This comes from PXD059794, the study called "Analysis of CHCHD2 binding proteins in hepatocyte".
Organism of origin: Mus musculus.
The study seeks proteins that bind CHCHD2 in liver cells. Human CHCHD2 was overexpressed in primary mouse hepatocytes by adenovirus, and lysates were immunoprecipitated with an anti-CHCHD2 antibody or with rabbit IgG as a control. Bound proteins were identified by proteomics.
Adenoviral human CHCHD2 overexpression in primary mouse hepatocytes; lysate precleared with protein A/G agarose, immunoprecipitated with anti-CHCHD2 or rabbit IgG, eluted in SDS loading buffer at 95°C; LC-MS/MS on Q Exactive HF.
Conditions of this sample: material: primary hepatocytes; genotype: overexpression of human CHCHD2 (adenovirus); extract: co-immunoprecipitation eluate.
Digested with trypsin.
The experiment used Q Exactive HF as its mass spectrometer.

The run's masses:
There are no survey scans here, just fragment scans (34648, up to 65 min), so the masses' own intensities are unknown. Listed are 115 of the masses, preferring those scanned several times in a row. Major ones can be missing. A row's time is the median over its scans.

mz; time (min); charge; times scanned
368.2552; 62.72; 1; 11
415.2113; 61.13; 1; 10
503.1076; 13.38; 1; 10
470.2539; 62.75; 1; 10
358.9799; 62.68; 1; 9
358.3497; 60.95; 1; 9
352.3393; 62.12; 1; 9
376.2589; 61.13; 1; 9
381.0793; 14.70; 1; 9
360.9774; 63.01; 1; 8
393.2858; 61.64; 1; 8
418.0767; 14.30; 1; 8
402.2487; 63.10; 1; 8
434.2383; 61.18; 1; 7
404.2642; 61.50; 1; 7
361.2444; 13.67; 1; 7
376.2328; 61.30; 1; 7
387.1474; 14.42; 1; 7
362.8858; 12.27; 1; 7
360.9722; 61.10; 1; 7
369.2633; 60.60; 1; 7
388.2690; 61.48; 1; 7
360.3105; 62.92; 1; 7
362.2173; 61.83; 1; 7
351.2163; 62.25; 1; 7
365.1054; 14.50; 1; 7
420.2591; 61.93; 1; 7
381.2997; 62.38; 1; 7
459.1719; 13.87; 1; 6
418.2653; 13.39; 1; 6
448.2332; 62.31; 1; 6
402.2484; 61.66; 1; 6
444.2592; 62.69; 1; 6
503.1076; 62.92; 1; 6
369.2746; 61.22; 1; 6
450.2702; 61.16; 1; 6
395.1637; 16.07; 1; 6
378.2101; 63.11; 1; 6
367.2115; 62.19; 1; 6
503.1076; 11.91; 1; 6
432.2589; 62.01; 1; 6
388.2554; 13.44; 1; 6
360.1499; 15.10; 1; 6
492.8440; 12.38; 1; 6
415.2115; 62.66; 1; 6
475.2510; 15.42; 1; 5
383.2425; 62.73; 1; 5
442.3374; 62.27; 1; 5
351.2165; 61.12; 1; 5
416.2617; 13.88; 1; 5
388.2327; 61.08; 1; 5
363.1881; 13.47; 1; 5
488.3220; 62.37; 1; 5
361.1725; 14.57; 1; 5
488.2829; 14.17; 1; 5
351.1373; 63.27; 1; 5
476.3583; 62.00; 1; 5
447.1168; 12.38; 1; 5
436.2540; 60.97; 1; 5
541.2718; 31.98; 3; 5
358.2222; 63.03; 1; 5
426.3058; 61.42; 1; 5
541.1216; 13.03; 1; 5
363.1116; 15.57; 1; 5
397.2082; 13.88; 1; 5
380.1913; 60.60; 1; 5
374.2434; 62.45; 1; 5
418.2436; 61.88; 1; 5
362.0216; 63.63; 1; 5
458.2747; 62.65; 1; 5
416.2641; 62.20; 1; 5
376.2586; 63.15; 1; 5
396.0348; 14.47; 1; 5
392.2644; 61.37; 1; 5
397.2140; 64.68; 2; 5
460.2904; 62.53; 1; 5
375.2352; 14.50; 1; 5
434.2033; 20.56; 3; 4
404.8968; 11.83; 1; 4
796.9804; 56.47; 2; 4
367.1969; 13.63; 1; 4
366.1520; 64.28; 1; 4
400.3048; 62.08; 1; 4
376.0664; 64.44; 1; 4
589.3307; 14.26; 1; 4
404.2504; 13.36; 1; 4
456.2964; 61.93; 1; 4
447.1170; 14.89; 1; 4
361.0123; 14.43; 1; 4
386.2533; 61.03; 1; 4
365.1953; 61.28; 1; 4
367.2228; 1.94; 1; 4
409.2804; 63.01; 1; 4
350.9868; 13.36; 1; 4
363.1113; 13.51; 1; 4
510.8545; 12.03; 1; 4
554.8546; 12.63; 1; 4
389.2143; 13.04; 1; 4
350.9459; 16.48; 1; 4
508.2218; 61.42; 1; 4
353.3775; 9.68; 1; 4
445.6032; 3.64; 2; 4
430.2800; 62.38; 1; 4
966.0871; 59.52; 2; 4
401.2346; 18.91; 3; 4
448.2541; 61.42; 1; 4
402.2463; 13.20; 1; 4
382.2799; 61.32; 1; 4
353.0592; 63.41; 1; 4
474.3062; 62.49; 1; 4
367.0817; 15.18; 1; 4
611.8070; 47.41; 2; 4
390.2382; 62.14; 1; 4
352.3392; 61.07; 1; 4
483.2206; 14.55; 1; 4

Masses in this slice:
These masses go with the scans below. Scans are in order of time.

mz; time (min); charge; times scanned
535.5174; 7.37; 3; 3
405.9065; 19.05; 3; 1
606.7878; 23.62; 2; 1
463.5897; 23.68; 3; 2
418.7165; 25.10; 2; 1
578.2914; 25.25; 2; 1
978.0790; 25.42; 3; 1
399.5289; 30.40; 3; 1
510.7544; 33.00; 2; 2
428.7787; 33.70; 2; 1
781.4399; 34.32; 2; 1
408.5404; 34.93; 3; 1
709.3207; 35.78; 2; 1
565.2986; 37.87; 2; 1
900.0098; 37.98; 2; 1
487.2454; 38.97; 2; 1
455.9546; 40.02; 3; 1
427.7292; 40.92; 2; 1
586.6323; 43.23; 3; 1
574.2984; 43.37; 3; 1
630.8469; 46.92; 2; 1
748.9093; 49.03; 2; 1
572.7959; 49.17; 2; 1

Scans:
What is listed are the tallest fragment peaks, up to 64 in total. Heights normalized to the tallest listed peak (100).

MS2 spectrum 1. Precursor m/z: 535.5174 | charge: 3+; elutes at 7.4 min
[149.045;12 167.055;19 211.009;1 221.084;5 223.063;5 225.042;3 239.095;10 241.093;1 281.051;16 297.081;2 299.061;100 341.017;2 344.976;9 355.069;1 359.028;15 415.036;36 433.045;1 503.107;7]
Candidate: not identified

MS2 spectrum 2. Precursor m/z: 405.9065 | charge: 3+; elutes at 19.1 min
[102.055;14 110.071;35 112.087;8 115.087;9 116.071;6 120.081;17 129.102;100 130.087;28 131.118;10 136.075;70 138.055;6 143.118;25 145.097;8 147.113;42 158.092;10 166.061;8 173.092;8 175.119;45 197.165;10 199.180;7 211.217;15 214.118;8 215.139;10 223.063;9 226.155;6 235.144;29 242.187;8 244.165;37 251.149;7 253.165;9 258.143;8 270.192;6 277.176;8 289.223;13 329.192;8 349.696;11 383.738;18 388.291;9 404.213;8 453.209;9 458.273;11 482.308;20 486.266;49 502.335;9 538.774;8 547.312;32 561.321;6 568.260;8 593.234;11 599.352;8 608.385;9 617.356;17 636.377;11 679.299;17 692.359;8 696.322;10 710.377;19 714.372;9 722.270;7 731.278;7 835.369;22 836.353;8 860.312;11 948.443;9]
Candidate: LRSEIDNLKK, probability 0.99
What each peak is: immonium E = 102.055, immonium R-17 = 112.087, y1-18 = 129.102, y1-17 = 130.087, y1 = 147.113, b2-17 = 253.165, b2 = 270.192, y3 = 388.291, a4 = 458.273, b4 = 486.266, y4 = 502.335, b5 = 599.352, y5 = 617.356, b6 = 714.372

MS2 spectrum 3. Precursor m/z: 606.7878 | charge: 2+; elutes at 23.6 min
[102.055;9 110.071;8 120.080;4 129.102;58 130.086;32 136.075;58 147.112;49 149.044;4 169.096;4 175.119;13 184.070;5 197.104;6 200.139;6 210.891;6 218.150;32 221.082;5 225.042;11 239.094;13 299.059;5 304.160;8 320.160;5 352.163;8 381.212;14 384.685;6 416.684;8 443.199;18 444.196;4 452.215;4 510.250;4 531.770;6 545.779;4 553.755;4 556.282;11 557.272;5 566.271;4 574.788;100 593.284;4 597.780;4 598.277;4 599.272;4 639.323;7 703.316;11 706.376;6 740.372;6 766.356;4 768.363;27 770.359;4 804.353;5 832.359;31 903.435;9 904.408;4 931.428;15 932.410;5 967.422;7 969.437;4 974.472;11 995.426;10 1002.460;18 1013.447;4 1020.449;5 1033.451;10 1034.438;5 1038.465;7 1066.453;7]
Candidate: GRNDLM(ox)EYAK, probability 0.99
What each peak is: immonium E = 102.055, y1-18 = 129.102, y1-17 = 130.086, immonium Y = 136.075, y1 = 147.112, b2-17 = 197.104, y2-18 = 200.139, y2 = 218.150, b6^2 = 352.163, y3 = 381.212, b7^2 = 416.684, b4 = 443.199, y4 = 510.250, b5 = 556.282, precursor-64^2 = 574.788, precursor-18^2 = 597.780, precursor-17^2 = 598.277, b6-64 = 639.323, b6 = 703.316, y6-64 = 706.376, b7-64 = 768.363, b7 = 832.359, b8-64 = 931.428, a8 = 967.422, b8 = 995.426, b9-64 = 1002.460, a9 = 1038.465, b9 = 1066.453

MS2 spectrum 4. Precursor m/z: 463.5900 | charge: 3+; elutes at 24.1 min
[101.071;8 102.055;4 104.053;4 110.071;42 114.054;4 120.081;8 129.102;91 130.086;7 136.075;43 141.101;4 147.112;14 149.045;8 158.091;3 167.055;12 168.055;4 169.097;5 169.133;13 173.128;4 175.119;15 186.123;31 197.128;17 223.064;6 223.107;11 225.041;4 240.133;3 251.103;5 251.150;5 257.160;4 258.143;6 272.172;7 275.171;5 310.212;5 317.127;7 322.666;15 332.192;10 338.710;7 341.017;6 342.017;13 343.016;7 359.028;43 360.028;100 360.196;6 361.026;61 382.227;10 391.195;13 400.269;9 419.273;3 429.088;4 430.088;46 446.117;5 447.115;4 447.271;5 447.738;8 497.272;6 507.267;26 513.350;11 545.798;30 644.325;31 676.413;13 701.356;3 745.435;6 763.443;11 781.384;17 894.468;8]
Candidate: (ac)-AGKPVLHHFNAR, probability 0.98
What each peak is: immonium H = 110.071, b1 = 114.054, immonium F = 120.081, y1-17 = 158.091, y1 = 175.119, internal PVL = 310.212, y5^2 = 322.666, y3 = 360.196, y6^2 = 391.195, internal PVLH = 447.271, y7^2 = 447.738, y8^2 = 497.272, y4 = 507.267, y9^2 = 545.798, y5 = 644.325, b7 = 745.435, y6 = 781.384, y7 = 894.468

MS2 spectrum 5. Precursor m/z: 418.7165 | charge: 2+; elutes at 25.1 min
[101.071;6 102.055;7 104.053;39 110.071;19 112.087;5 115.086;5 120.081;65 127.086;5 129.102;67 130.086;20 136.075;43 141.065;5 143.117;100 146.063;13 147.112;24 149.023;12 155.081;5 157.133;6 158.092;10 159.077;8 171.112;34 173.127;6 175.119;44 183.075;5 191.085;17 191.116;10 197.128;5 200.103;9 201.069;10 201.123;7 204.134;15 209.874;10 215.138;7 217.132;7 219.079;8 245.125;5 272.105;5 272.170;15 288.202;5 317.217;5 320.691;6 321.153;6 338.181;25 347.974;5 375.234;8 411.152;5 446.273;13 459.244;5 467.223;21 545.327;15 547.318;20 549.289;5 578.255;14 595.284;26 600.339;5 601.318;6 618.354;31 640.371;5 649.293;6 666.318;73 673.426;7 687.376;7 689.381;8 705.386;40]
Candidate: M(ox)AATASIR, probability 0.99
What each peak is: immonium M = 104.053, immonium R-17 = 112.087, b2-64 = 155.081, y1-17 = 158.092, y1 = 175.119, a2 = 191.085, b2-18 = 201.069, b2 = 219.079, b3-18 = 272.105, y2 = 288.202, y3 = 375.234, y4 = 446.273, y5 = 547.318, y6-18 = 600.339, y6 = 618.354

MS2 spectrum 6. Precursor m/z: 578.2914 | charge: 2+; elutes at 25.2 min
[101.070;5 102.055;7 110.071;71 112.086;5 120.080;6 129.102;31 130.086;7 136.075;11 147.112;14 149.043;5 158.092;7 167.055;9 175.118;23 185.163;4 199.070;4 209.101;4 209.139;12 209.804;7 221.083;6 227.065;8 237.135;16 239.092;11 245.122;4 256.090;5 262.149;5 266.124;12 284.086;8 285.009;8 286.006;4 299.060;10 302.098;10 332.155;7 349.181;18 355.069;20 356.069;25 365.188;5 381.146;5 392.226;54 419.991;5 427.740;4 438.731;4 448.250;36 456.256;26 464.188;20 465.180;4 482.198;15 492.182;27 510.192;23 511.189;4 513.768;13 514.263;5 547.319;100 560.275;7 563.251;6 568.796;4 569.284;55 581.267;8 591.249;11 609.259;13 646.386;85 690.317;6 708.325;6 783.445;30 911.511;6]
Candidate: EDGAHVVVSSR, probability 0.99
What each peak is: a1 = 102.055, immonium H = 110.071, immonium R-17 = 112.086, y1-17 = 158.092, y1 = 175.118, internal AH = 209.101, internal HV-28 = 209.139, b2-18 = 227.065, internal HV = 237.135, y2-17 = 245.122, y2 = 262.149, internal GAH = 266.124, b3-18 = 284.086, b3 = 302.098, y3-17 = 332.155, y3 = 349.181, y7^2 = 392.226, y8^2 = 427.740, y4 = 448.250, y9^2 = 456.256, a5 = 482.198, b5-18 = 492.182, b5 = 510.192, y10^2 = 513.768, y5 = 547.319, precursor-18^2 = 569.284, a6 = 581.267, b6-18 = 591.249, b6 = 609.259, y6 = 646.386, b7-18 = 690.317, b7 = 708.325, y7 = 783.445, y9 = 911.511

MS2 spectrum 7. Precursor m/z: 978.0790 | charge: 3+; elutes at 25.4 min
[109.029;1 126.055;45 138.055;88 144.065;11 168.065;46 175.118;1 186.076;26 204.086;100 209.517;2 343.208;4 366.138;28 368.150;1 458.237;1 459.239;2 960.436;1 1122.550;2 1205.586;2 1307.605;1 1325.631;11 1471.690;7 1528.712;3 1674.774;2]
Candidate: unassigned

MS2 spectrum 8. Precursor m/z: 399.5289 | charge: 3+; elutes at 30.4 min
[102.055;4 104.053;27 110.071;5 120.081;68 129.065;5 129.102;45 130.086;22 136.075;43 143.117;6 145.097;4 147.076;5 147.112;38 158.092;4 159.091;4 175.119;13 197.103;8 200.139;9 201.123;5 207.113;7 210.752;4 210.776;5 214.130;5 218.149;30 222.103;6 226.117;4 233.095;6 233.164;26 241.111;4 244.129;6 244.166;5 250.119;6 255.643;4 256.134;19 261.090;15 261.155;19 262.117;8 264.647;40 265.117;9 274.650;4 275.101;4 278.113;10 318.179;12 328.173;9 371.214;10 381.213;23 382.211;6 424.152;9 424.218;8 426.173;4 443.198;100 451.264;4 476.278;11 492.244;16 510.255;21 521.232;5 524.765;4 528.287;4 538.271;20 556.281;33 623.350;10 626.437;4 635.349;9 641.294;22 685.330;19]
Relative to scan 3, this peptide measures about 16.00 Da lighter. Recurring here: scan 3's b4, b5, y1, y2, y3 and y4.
Candidate: GRNDLMEYAK, probability 0.99
What each peak is: immonium E = 102.055, immonium M = 104.053, y1-18 = 129.102, y1-17 = 130.086, immonium Y = 136.075, y1 = 147.112, b2-17 = 197.103, y2-18 = 200.139, y2-17 = 201.123, b2 = 214.130, y2 = 218.149, b4^2 = 222.103, internal ME-28 = 233.095, internal ME = 261.090, b3 = 328.173, y3 = 381.213, internal MEY = 424.152, b4-17 = 426.173, b4 = 443.198, y4-18 = 492.244, y4 = 510.255, a5 = 528.287, b5-18 = 538.271, b5 = 556.281, y5 = 641.294

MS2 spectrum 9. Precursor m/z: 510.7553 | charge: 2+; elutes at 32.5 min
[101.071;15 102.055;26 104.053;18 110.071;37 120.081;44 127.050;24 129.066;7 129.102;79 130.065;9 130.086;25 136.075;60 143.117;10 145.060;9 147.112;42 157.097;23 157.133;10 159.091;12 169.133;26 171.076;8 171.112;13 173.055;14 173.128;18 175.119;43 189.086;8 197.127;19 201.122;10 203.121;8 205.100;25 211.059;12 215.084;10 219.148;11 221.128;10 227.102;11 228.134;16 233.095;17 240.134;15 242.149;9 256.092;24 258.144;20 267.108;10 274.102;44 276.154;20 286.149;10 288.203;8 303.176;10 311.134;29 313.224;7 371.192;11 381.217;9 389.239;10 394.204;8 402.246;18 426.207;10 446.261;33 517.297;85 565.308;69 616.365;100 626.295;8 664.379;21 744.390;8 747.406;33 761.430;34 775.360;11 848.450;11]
Candidate: GDTMVAGLEK, probability 0.99
What each peak is: immonium E = 102.055, immonium M = 104.053, y1-18 = 129.102, y1-17 = 130.086, a2 = 145.060, y1 = 147.112, b2 = 173.055, internal VAG = 228.134, internal AGL = 242.149, b3-18 = 256.092, y2-18 = 258.144, b3 = 274.102, y2 = 276.154, internal AGLE = 371.192, y3 = 389.239, y4 = 446.261, y5 = 517.297, y6 = 616.365, y7 = 747.406, y8 = 848.450

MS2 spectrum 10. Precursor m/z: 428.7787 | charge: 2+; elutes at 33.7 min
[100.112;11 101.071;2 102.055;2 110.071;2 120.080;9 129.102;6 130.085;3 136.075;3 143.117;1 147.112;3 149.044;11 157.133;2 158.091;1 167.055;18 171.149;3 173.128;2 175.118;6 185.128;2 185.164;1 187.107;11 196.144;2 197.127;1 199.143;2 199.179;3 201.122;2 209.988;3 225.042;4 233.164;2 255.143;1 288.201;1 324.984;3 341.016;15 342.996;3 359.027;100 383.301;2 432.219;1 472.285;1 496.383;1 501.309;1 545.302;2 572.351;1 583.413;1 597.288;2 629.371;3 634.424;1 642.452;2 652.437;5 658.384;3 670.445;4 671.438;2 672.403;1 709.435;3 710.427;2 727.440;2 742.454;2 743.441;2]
Candidate: no reliable match

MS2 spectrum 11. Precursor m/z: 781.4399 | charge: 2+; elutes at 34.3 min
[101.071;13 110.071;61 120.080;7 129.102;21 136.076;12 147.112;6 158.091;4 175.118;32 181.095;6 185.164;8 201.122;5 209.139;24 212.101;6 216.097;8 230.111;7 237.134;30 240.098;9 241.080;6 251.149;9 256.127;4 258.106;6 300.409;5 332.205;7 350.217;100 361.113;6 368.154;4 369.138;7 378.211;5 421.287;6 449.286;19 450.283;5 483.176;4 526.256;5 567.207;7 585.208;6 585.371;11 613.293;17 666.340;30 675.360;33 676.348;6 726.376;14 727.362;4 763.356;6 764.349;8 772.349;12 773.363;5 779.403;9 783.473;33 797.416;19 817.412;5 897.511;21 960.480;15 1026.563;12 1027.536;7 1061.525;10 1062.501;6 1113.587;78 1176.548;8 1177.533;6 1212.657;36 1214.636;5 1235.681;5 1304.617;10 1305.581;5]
Candidate: VLHVSENPTPLTVR, probability 0.99
What each peak is: immonium H = 110.071, y1-17 = 158.091, y1 = 175.118, a2 = 185.164, internal TV = 201.122, internal HV-28 = 209.139, internal NP = 212.101, internal HV = 237.134, internal LH = 251.149, b3-18 = 332.205, b3 = 350.217, b4 = 449.286, y5 = 585.371, y12^2 = 675.360, b7 = 779.403, y7 = 783.473, y8 = 897.511, b9-17 = 960.480, y9 = 1026.563, y10 = 1113.587, y11 = 1212.657

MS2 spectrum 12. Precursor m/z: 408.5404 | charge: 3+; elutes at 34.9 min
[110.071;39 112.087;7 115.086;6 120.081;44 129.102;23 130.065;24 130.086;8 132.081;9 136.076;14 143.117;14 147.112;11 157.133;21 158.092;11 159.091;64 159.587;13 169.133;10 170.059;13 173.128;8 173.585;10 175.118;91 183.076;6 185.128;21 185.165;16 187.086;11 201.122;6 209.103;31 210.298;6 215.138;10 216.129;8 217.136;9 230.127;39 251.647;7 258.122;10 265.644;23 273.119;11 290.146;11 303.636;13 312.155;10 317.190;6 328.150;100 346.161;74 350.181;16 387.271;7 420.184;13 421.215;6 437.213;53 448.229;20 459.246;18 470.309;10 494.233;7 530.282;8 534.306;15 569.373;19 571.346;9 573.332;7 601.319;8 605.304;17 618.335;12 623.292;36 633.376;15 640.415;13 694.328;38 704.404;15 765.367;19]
Candidate: HLDGDRAFHR, probability 0.60; else another sequence or form, probability 0.40
What each peak is: immonium H = 110.071, immonium R-17 = 112.087, immonium F = 120.081, y1-17 = 158.092, y1 = 175.118, y3^2 = 230.127, y4^2 = 265.644, y3 = 459.246, y4 = 530.282, b6 = 694.328, b7 = 765.367

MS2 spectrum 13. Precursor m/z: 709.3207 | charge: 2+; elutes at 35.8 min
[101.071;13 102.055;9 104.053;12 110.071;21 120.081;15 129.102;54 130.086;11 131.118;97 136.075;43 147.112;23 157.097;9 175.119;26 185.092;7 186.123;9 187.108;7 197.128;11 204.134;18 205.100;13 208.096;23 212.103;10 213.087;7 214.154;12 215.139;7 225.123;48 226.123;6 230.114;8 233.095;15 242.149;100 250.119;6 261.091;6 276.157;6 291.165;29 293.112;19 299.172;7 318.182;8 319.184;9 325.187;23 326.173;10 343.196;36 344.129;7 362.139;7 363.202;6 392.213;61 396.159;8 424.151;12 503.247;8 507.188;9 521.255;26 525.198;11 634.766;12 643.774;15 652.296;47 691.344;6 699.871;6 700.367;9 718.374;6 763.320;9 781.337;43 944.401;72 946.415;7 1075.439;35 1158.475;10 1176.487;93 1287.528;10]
Candidate: LQTMYEMETSGK, probability 0.99
What each peak is: immonium Q = 101.071, immonium E = 102.055, immonium M = 104.053, y1-18 = 129.102, y1-17 = 130.086, immonium Y = 136.075, y1 = 147.112, y2-18 = 186.123, y2-17 = 187.108, y2 = 204.134, internal TM-28 = 205.100, internal QT-18 = 212.103, a2 = 214.154, b2-17 = 225.123, internal QT = 230.114, internal TM = 233.095, b2 = 242.149, internal EM = 261.091, y3 = 291.165, internal YE = 293.112, b3-18 = 325.187, b3-17 = 326.173, b3 = 343.196, internal MET-18 = 344.129, internal MET = 362.139, y4 = 392.213, internal TMY = 396.159, internal MYE = 424.151, y5-18 = 503.247, y5 = 521.255, internal TMYE = 525.198, y11-18^2 = 643.774, y6 = 652.296, y7-18 = 763.320, y7 = 781.337, y8 = 944.401, y9 = 1075.439, y10-18 = 1158.475, y10 = 1176.487, y11-17 = 1287.528

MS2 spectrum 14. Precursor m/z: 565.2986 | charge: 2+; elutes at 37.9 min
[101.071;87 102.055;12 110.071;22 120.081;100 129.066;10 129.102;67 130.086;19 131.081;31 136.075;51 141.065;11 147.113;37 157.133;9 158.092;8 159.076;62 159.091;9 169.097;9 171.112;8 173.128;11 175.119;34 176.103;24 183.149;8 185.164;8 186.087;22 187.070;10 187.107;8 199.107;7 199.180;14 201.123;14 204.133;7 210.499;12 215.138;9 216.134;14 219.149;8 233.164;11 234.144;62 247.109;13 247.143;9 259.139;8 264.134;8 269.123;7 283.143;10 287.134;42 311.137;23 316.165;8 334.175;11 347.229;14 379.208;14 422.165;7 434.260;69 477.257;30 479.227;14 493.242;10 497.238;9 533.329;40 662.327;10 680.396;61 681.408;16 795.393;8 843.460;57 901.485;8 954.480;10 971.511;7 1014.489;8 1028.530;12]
Candidate: TGQYFVSISK, probability 0.99
What each peak is: immonium Q = 101.071, immonium F = 120.081, y1-18 = 129.102, y1-17 = 130.086, a2 = 131.081, immonium Y = 136.075, b2-18 = 141.065, y1 = 147.113, internal GQ-28 = 158.092, b2 = 159.076, internal VS-18 = 169.097, internal SI-28 = 173.128, internal GQ = 186.087, internal VS = 187.107, internal SI = 201.123, y2-18 = 216.134, internal FV-28 = 219.149, y2 = 234.144, internal FV = 247.143, a3 = 259.139, b3-18 = 269.123, internal YF-28 = 283.143, b3 = 287.134, internal YF = 311.137, internal FVS-18 = 316.165, internal FVS = 334.175, y3 = 347.229, y4 = 434.260, y8-18^2 = 477.257, internal YFVS = 497.238, y5 = 533.329, y6 = 680.396, y7 = 843.460, y8 = 971.511

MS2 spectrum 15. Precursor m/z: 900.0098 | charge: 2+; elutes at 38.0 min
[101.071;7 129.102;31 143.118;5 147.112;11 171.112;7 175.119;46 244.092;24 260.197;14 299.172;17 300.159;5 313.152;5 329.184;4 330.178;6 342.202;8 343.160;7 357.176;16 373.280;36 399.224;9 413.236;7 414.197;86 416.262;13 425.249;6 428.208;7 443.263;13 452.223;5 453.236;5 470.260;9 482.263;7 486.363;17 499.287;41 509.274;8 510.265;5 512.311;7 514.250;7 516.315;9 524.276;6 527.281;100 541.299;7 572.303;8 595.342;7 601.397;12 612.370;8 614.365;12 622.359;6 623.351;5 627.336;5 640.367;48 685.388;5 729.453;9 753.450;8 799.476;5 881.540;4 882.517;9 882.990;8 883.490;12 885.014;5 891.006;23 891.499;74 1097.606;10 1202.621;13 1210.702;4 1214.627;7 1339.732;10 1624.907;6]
Candidate: NSKIEISELNRVIQR, probability 0.99
What each peak is: immonium Q = 101.071, y1 = 175.119, b3-17 = 313.152, b3 = 330.178, internal ELN = 357.176, y3 = 416.262, b4-18 = 425.249, b4 = 443.263, b5 = 572.303, y10^2 = 614.365, b6 = 685.388, y13^2 = 799.476, y7-17 = 881.540, precursor-18^2 = 891.006, precursor-17^2 = 891.499, y9-17 = 1097.606, y10-17 = 1210.702, y11-17 = 1339.732, b14 = 1624.907

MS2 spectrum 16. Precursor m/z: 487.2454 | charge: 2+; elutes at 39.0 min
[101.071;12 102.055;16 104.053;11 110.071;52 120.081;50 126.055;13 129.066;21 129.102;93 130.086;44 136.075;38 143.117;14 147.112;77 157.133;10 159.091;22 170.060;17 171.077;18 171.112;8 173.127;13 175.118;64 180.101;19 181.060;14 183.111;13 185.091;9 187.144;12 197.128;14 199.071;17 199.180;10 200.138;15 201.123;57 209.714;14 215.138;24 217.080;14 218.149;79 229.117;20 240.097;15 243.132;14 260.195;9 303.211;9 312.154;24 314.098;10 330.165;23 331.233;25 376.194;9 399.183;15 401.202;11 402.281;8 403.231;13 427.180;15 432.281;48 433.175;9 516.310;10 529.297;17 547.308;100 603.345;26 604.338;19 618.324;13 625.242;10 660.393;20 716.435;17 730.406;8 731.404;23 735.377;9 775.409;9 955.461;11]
Candidate: (pyro)-QSDLDTLAK, probability 0.99
What each peak is: immonium Q = 101.071, y1-18 = 129.102, y1-17 = 130.086, y1 = 147.112, a2 = 171.077, b2-18 = 181.060, b2 = 199.071, y2-18 = 200.138, y2-17 = 201.123, y2 = 218.149, internal LDT-18 = 312.154, b3 = 314.098, internal LDT = 330.165, y3 = 331.233, a4 = 399.183, internal DTLA = 401.202, b4 = 427.180, y4 = 432.281, y5-18 = 529.297, y5 = 547.308, b6-18 = 625.242, y6 = 660.393, y7 = 775.409

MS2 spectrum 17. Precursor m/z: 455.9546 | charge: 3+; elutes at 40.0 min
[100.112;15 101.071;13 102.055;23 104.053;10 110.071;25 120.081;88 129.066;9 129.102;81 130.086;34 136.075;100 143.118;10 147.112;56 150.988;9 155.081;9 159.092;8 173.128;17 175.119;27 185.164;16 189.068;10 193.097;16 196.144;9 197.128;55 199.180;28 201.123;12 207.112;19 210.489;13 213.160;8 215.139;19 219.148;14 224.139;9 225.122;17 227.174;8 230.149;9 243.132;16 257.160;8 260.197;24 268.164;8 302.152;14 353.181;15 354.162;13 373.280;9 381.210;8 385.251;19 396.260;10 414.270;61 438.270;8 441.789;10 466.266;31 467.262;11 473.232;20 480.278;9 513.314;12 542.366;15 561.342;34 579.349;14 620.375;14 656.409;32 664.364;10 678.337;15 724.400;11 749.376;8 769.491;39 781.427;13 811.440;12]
Candidate: QLELILNKPGLK, probability 0.99
What each peak is: a1 = 101.071, immonium E = 102.055, y1-18 = 129.102, y1-17 = 130.086, y1 = 147.112, b2-18 = 224.139, b2-17 = 225.122, y2 = 260.197, internal PGL = 268.164, b3-18 = 353.181, b3-17 = 354.162, y7^2 = 385.251, y4-18 = 396.260, y4 = 414.270, y8^2 = 441.789, b4-18 = 466.266, y5 = 542.366, b5-18 = 579.349, y6 = 656.409, y7 = 769.491

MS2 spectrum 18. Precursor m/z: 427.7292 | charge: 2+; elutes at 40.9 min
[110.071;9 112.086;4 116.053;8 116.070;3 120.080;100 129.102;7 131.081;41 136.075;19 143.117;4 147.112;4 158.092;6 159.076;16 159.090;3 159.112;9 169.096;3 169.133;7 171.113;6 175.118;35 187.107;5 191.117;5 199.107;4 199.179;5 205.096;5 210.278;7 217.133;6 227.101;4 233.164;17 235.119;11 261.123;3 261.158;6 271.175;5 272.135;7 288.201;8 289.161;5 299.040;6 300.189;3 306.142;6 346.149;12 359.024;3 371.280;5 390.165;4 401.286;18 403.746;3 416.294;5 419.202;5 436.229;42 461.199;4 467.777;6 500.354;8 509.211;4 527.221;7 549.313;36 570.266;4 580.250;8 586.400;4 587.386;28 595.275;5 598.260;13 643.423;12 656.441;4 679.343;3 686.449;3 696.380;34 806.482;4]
Candidate: ASFFNLR, probability 0.70; else another sequence or form, probability 0.30
What each peak is: immonium R-17 = 112.086, immonium F = 120.080, a2 = 131.081, y1-17 = 158.092, b2 = 159.076, y1 = 175.118, y2-17 = 271.175, y2 = 288.201, b3 = 306.142, y4 = 549.313, y5 = 696.380
Likely also present: HPEYAVSVLLR (3+), giving b2 = 235.119, y3 = 401.286, y4 = 500.354, b4 = 527.221, y5 = 587.386, b5 = 598.260, y6 = 686.449

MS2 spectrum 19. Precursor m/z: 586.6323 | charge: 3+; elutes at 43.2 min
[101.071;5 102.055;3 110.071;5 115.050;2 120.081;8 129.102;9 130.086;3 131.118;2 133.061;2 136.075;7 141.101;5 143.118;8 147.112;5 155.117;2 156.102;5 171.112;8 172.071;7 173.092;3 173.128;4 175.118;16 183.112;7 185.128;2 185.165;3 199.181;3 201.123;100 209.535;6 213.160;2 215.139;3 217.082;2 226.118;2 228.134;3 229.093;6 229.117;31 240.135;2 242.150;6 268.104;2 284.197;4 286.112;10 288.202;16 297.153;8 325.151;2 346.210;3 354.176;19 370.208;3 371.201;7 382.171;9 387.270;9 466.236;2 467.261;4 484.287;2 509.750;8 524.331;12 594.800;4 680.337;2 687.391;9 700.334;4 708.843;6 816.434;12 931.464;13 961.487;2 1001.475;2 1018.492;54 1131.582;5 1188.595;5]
Candidate: DILGGNGISDEYHVIR, probability 0.99
What each peak is: immonium E = 102.055, immonium H = 110.071, internal GG = 115.050, immonium Y = 136.075, internal LG-28 = 143.118, internal LG = 171.112, internal GN = 172.071, y1 = 175.118, internal VI-28 = 185.165, a2 = 201.123, internal VI = 213.160, internal LGG = 228.134, internal GGN = 229.093, b2 = 229.117, internal ILG = 284.197, internal GGNG = 286.112, y2 = 288.202, y3 = 387.270, y7^2 = 466.236, y8^2 = 509.750, y4 = 524.331, y10^2 = 594.800, y12^2 = 680.337, y5 = 687.391, y13-17^2 = 700.334, y13^2 = 708.843, y6 = 816.434, y7 = 931.464, y8-17 = 1001.475, y8 = 1018.492, y9 = 1131.582, y10 = 1188.595

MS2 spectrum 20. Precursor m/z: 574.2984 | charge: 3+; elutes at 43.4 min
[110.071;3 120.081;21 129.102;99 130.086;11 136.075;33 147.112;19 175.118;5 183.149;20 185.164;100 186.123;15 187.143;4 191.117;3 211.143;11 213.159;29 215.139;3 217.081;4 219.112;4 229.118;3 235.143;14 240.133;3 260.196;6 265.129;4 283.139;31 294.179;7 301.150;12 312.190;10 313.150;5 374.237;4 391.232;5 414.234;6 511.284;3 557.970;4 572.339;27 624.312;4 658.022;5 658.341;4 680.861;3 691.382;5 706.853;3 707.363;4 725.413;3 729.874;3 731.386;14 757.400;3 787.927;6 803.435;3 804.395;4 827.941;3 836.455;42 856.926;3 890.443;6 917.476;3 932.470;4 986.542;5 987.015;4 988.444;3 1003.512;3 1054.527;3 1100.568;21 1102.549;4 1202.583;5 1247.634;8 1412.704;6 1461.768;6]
Candidate: VYGTVFHINQGNPFK, probability 0.99
What each peak is: immonium H = 110.071, immonium F = 120.081, y1-18 = 129.102, y1-17 = 130.086, immonium Y = 136.075, y1 = 147.112, a2 = 235.143, y2 = 294.179, y3 = 391.232, y13^2 = 729.874, b7 = 804.395, b8 = 917.476, y9 = 1054.527
Likely also present: LVINGKPITIFQERDPTNIK (4+), giving b2 = 213.159, y2 = 260.196, y3 = 374.237, y5 = 572.339, y9 = 1100.568, y10 = 1247.634, y12 = 1461.768

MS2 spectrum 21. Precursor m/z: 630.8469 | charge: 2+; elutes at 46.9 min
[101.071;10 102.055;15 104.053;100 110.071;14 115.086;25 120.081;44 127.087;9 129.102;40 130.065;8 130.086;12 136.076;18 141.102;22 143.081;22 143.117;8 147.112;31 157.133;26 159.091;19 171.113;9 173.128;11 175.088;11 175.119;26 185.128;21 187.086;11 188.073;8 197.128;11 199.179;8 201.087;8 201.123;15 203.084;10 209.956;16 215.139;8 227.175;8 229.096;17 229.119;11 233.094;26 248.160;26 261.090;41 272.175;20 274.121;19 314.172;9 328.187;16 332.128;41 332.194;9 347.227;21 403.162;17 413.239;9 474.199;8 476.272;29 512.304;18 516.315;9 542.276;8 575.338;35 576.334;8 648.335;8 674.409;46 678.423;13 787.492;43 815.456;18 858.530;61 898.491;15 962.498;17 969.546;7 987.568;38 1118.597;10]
Candidate: not identified

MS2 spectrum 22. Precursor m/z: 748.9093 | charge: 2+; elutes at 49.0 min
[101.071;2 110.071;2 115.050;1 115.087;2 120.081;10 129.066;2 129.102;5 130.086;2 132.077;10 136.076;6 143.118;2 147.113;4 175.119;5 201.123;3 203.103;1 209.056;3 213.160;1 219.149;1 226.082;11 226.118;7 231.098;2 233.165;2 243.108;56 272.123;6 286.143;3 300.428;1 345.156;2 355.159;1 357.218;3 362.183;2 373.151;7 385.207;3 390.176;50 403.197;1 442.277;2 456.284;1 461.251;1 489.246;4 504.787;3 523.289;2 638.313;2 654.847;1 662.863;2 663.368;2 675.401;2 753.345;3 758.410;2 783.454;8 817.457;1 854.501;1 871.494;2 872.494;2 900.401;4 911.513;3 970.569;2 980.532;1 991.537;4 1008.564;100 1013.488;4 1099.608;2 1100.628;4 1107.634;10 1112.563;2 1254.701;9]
Candidate: NQFVPGAPLMGPLR, probability 0.99
What each peak is: immonium Q = 101.071, immonium F = 120.081, internal GA = 129.066, y1 = 175.119, b2-17 = 226.082, internal PGA = 226.118, b2 = 243.108, a3 = 362.183, b3-17 = 373.151, b3 = 390.176, y4 = 442.277, a4 = 461.251, b4 = 489.246, y10^2 = 504.787, y7 = 783.454, y9 = 911.513, y10-17 = 991.537, y10 = 1008.564, y11 = 1107.634, b11 = 1112.563, y12 = 1254.701

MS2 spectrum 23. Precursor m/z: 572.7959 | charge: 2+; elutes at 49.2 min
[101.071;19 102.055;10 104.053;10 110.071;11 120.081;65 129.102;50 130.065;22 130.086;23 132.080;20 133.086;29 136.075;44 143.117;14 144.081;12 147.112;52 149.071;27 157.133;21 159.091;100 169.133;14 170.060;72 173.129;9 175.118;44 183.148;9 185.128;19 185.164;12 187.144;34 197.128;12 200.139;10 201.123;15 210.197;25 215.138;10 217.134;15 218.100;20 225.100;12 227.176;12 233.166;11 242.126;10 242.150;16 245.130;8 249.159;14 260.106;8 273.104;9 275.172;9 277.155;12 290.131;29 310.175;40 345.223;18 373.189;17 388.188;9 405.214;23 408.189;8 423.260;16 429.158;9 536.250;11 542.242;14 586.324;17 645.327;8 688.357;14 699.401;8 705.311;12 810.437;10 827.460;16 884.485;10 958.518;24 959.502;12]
Candidate: WMQLYIYK, probability 0.99
What each peak is: immonium Q = 101.071, immonium M = 104.053, y1-18 = 129.102, y1-17 = 130.086, immonium Y = 136.075, y1 = 147.112, immonium W = 159.091, a2 = 290.131, y2 = 310.175, internal MQL = 373.189, internal QLY = 405.214, y3 = 423.260, b3-17 = 429.158, internal MQLY = 536.250, b4-17 = 542.242, y4 = 586.324, y5 = 699.401, b5-17 = 705.311, y6-17 = 810.437, y6 = 827.460, y7 = 958.518

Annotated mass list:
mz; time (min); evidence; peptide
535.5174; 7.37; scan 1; unknown
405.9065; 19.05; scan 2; LRSEIDNLKK
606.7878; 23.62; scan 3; GRNDLM(ox)EYAK
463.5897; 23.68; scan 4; (ac)-AGKPVLHHFNAR
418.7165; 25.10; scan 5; M(ox)AATASIR
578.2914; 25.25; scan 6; EDGAHVVVSSR
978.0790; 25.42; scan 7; unknown
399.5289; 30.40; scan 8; GRNDLMEYAK
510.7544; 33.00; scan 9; GDTMVAGLEK
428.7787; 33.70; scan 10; unknown
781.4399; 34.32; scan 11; VLHVSENPTPLTVR
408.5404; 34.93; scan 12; HLDGDRAFHR (uncertain)
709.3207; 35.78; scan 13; LQTMYEMETSGK
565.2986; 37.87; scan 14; TGQYFVSISK
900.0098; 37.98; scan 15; NSKIEISELNRVIQR
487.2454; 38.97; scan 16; (pyro)-QSDLDTLAK
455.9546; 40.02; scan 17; QLELILNKPGLK
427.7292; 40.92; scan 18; ASFFNLR (uncertain)
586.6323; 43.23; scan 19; DILGGNGISDEYHVIR
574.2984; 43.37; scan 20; VYGTVFHINQGNPFK
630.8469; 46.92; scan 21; unknown
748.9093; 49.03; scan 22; NQFVPGAPLMGPLR
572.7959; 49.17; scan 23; WMQLYIYK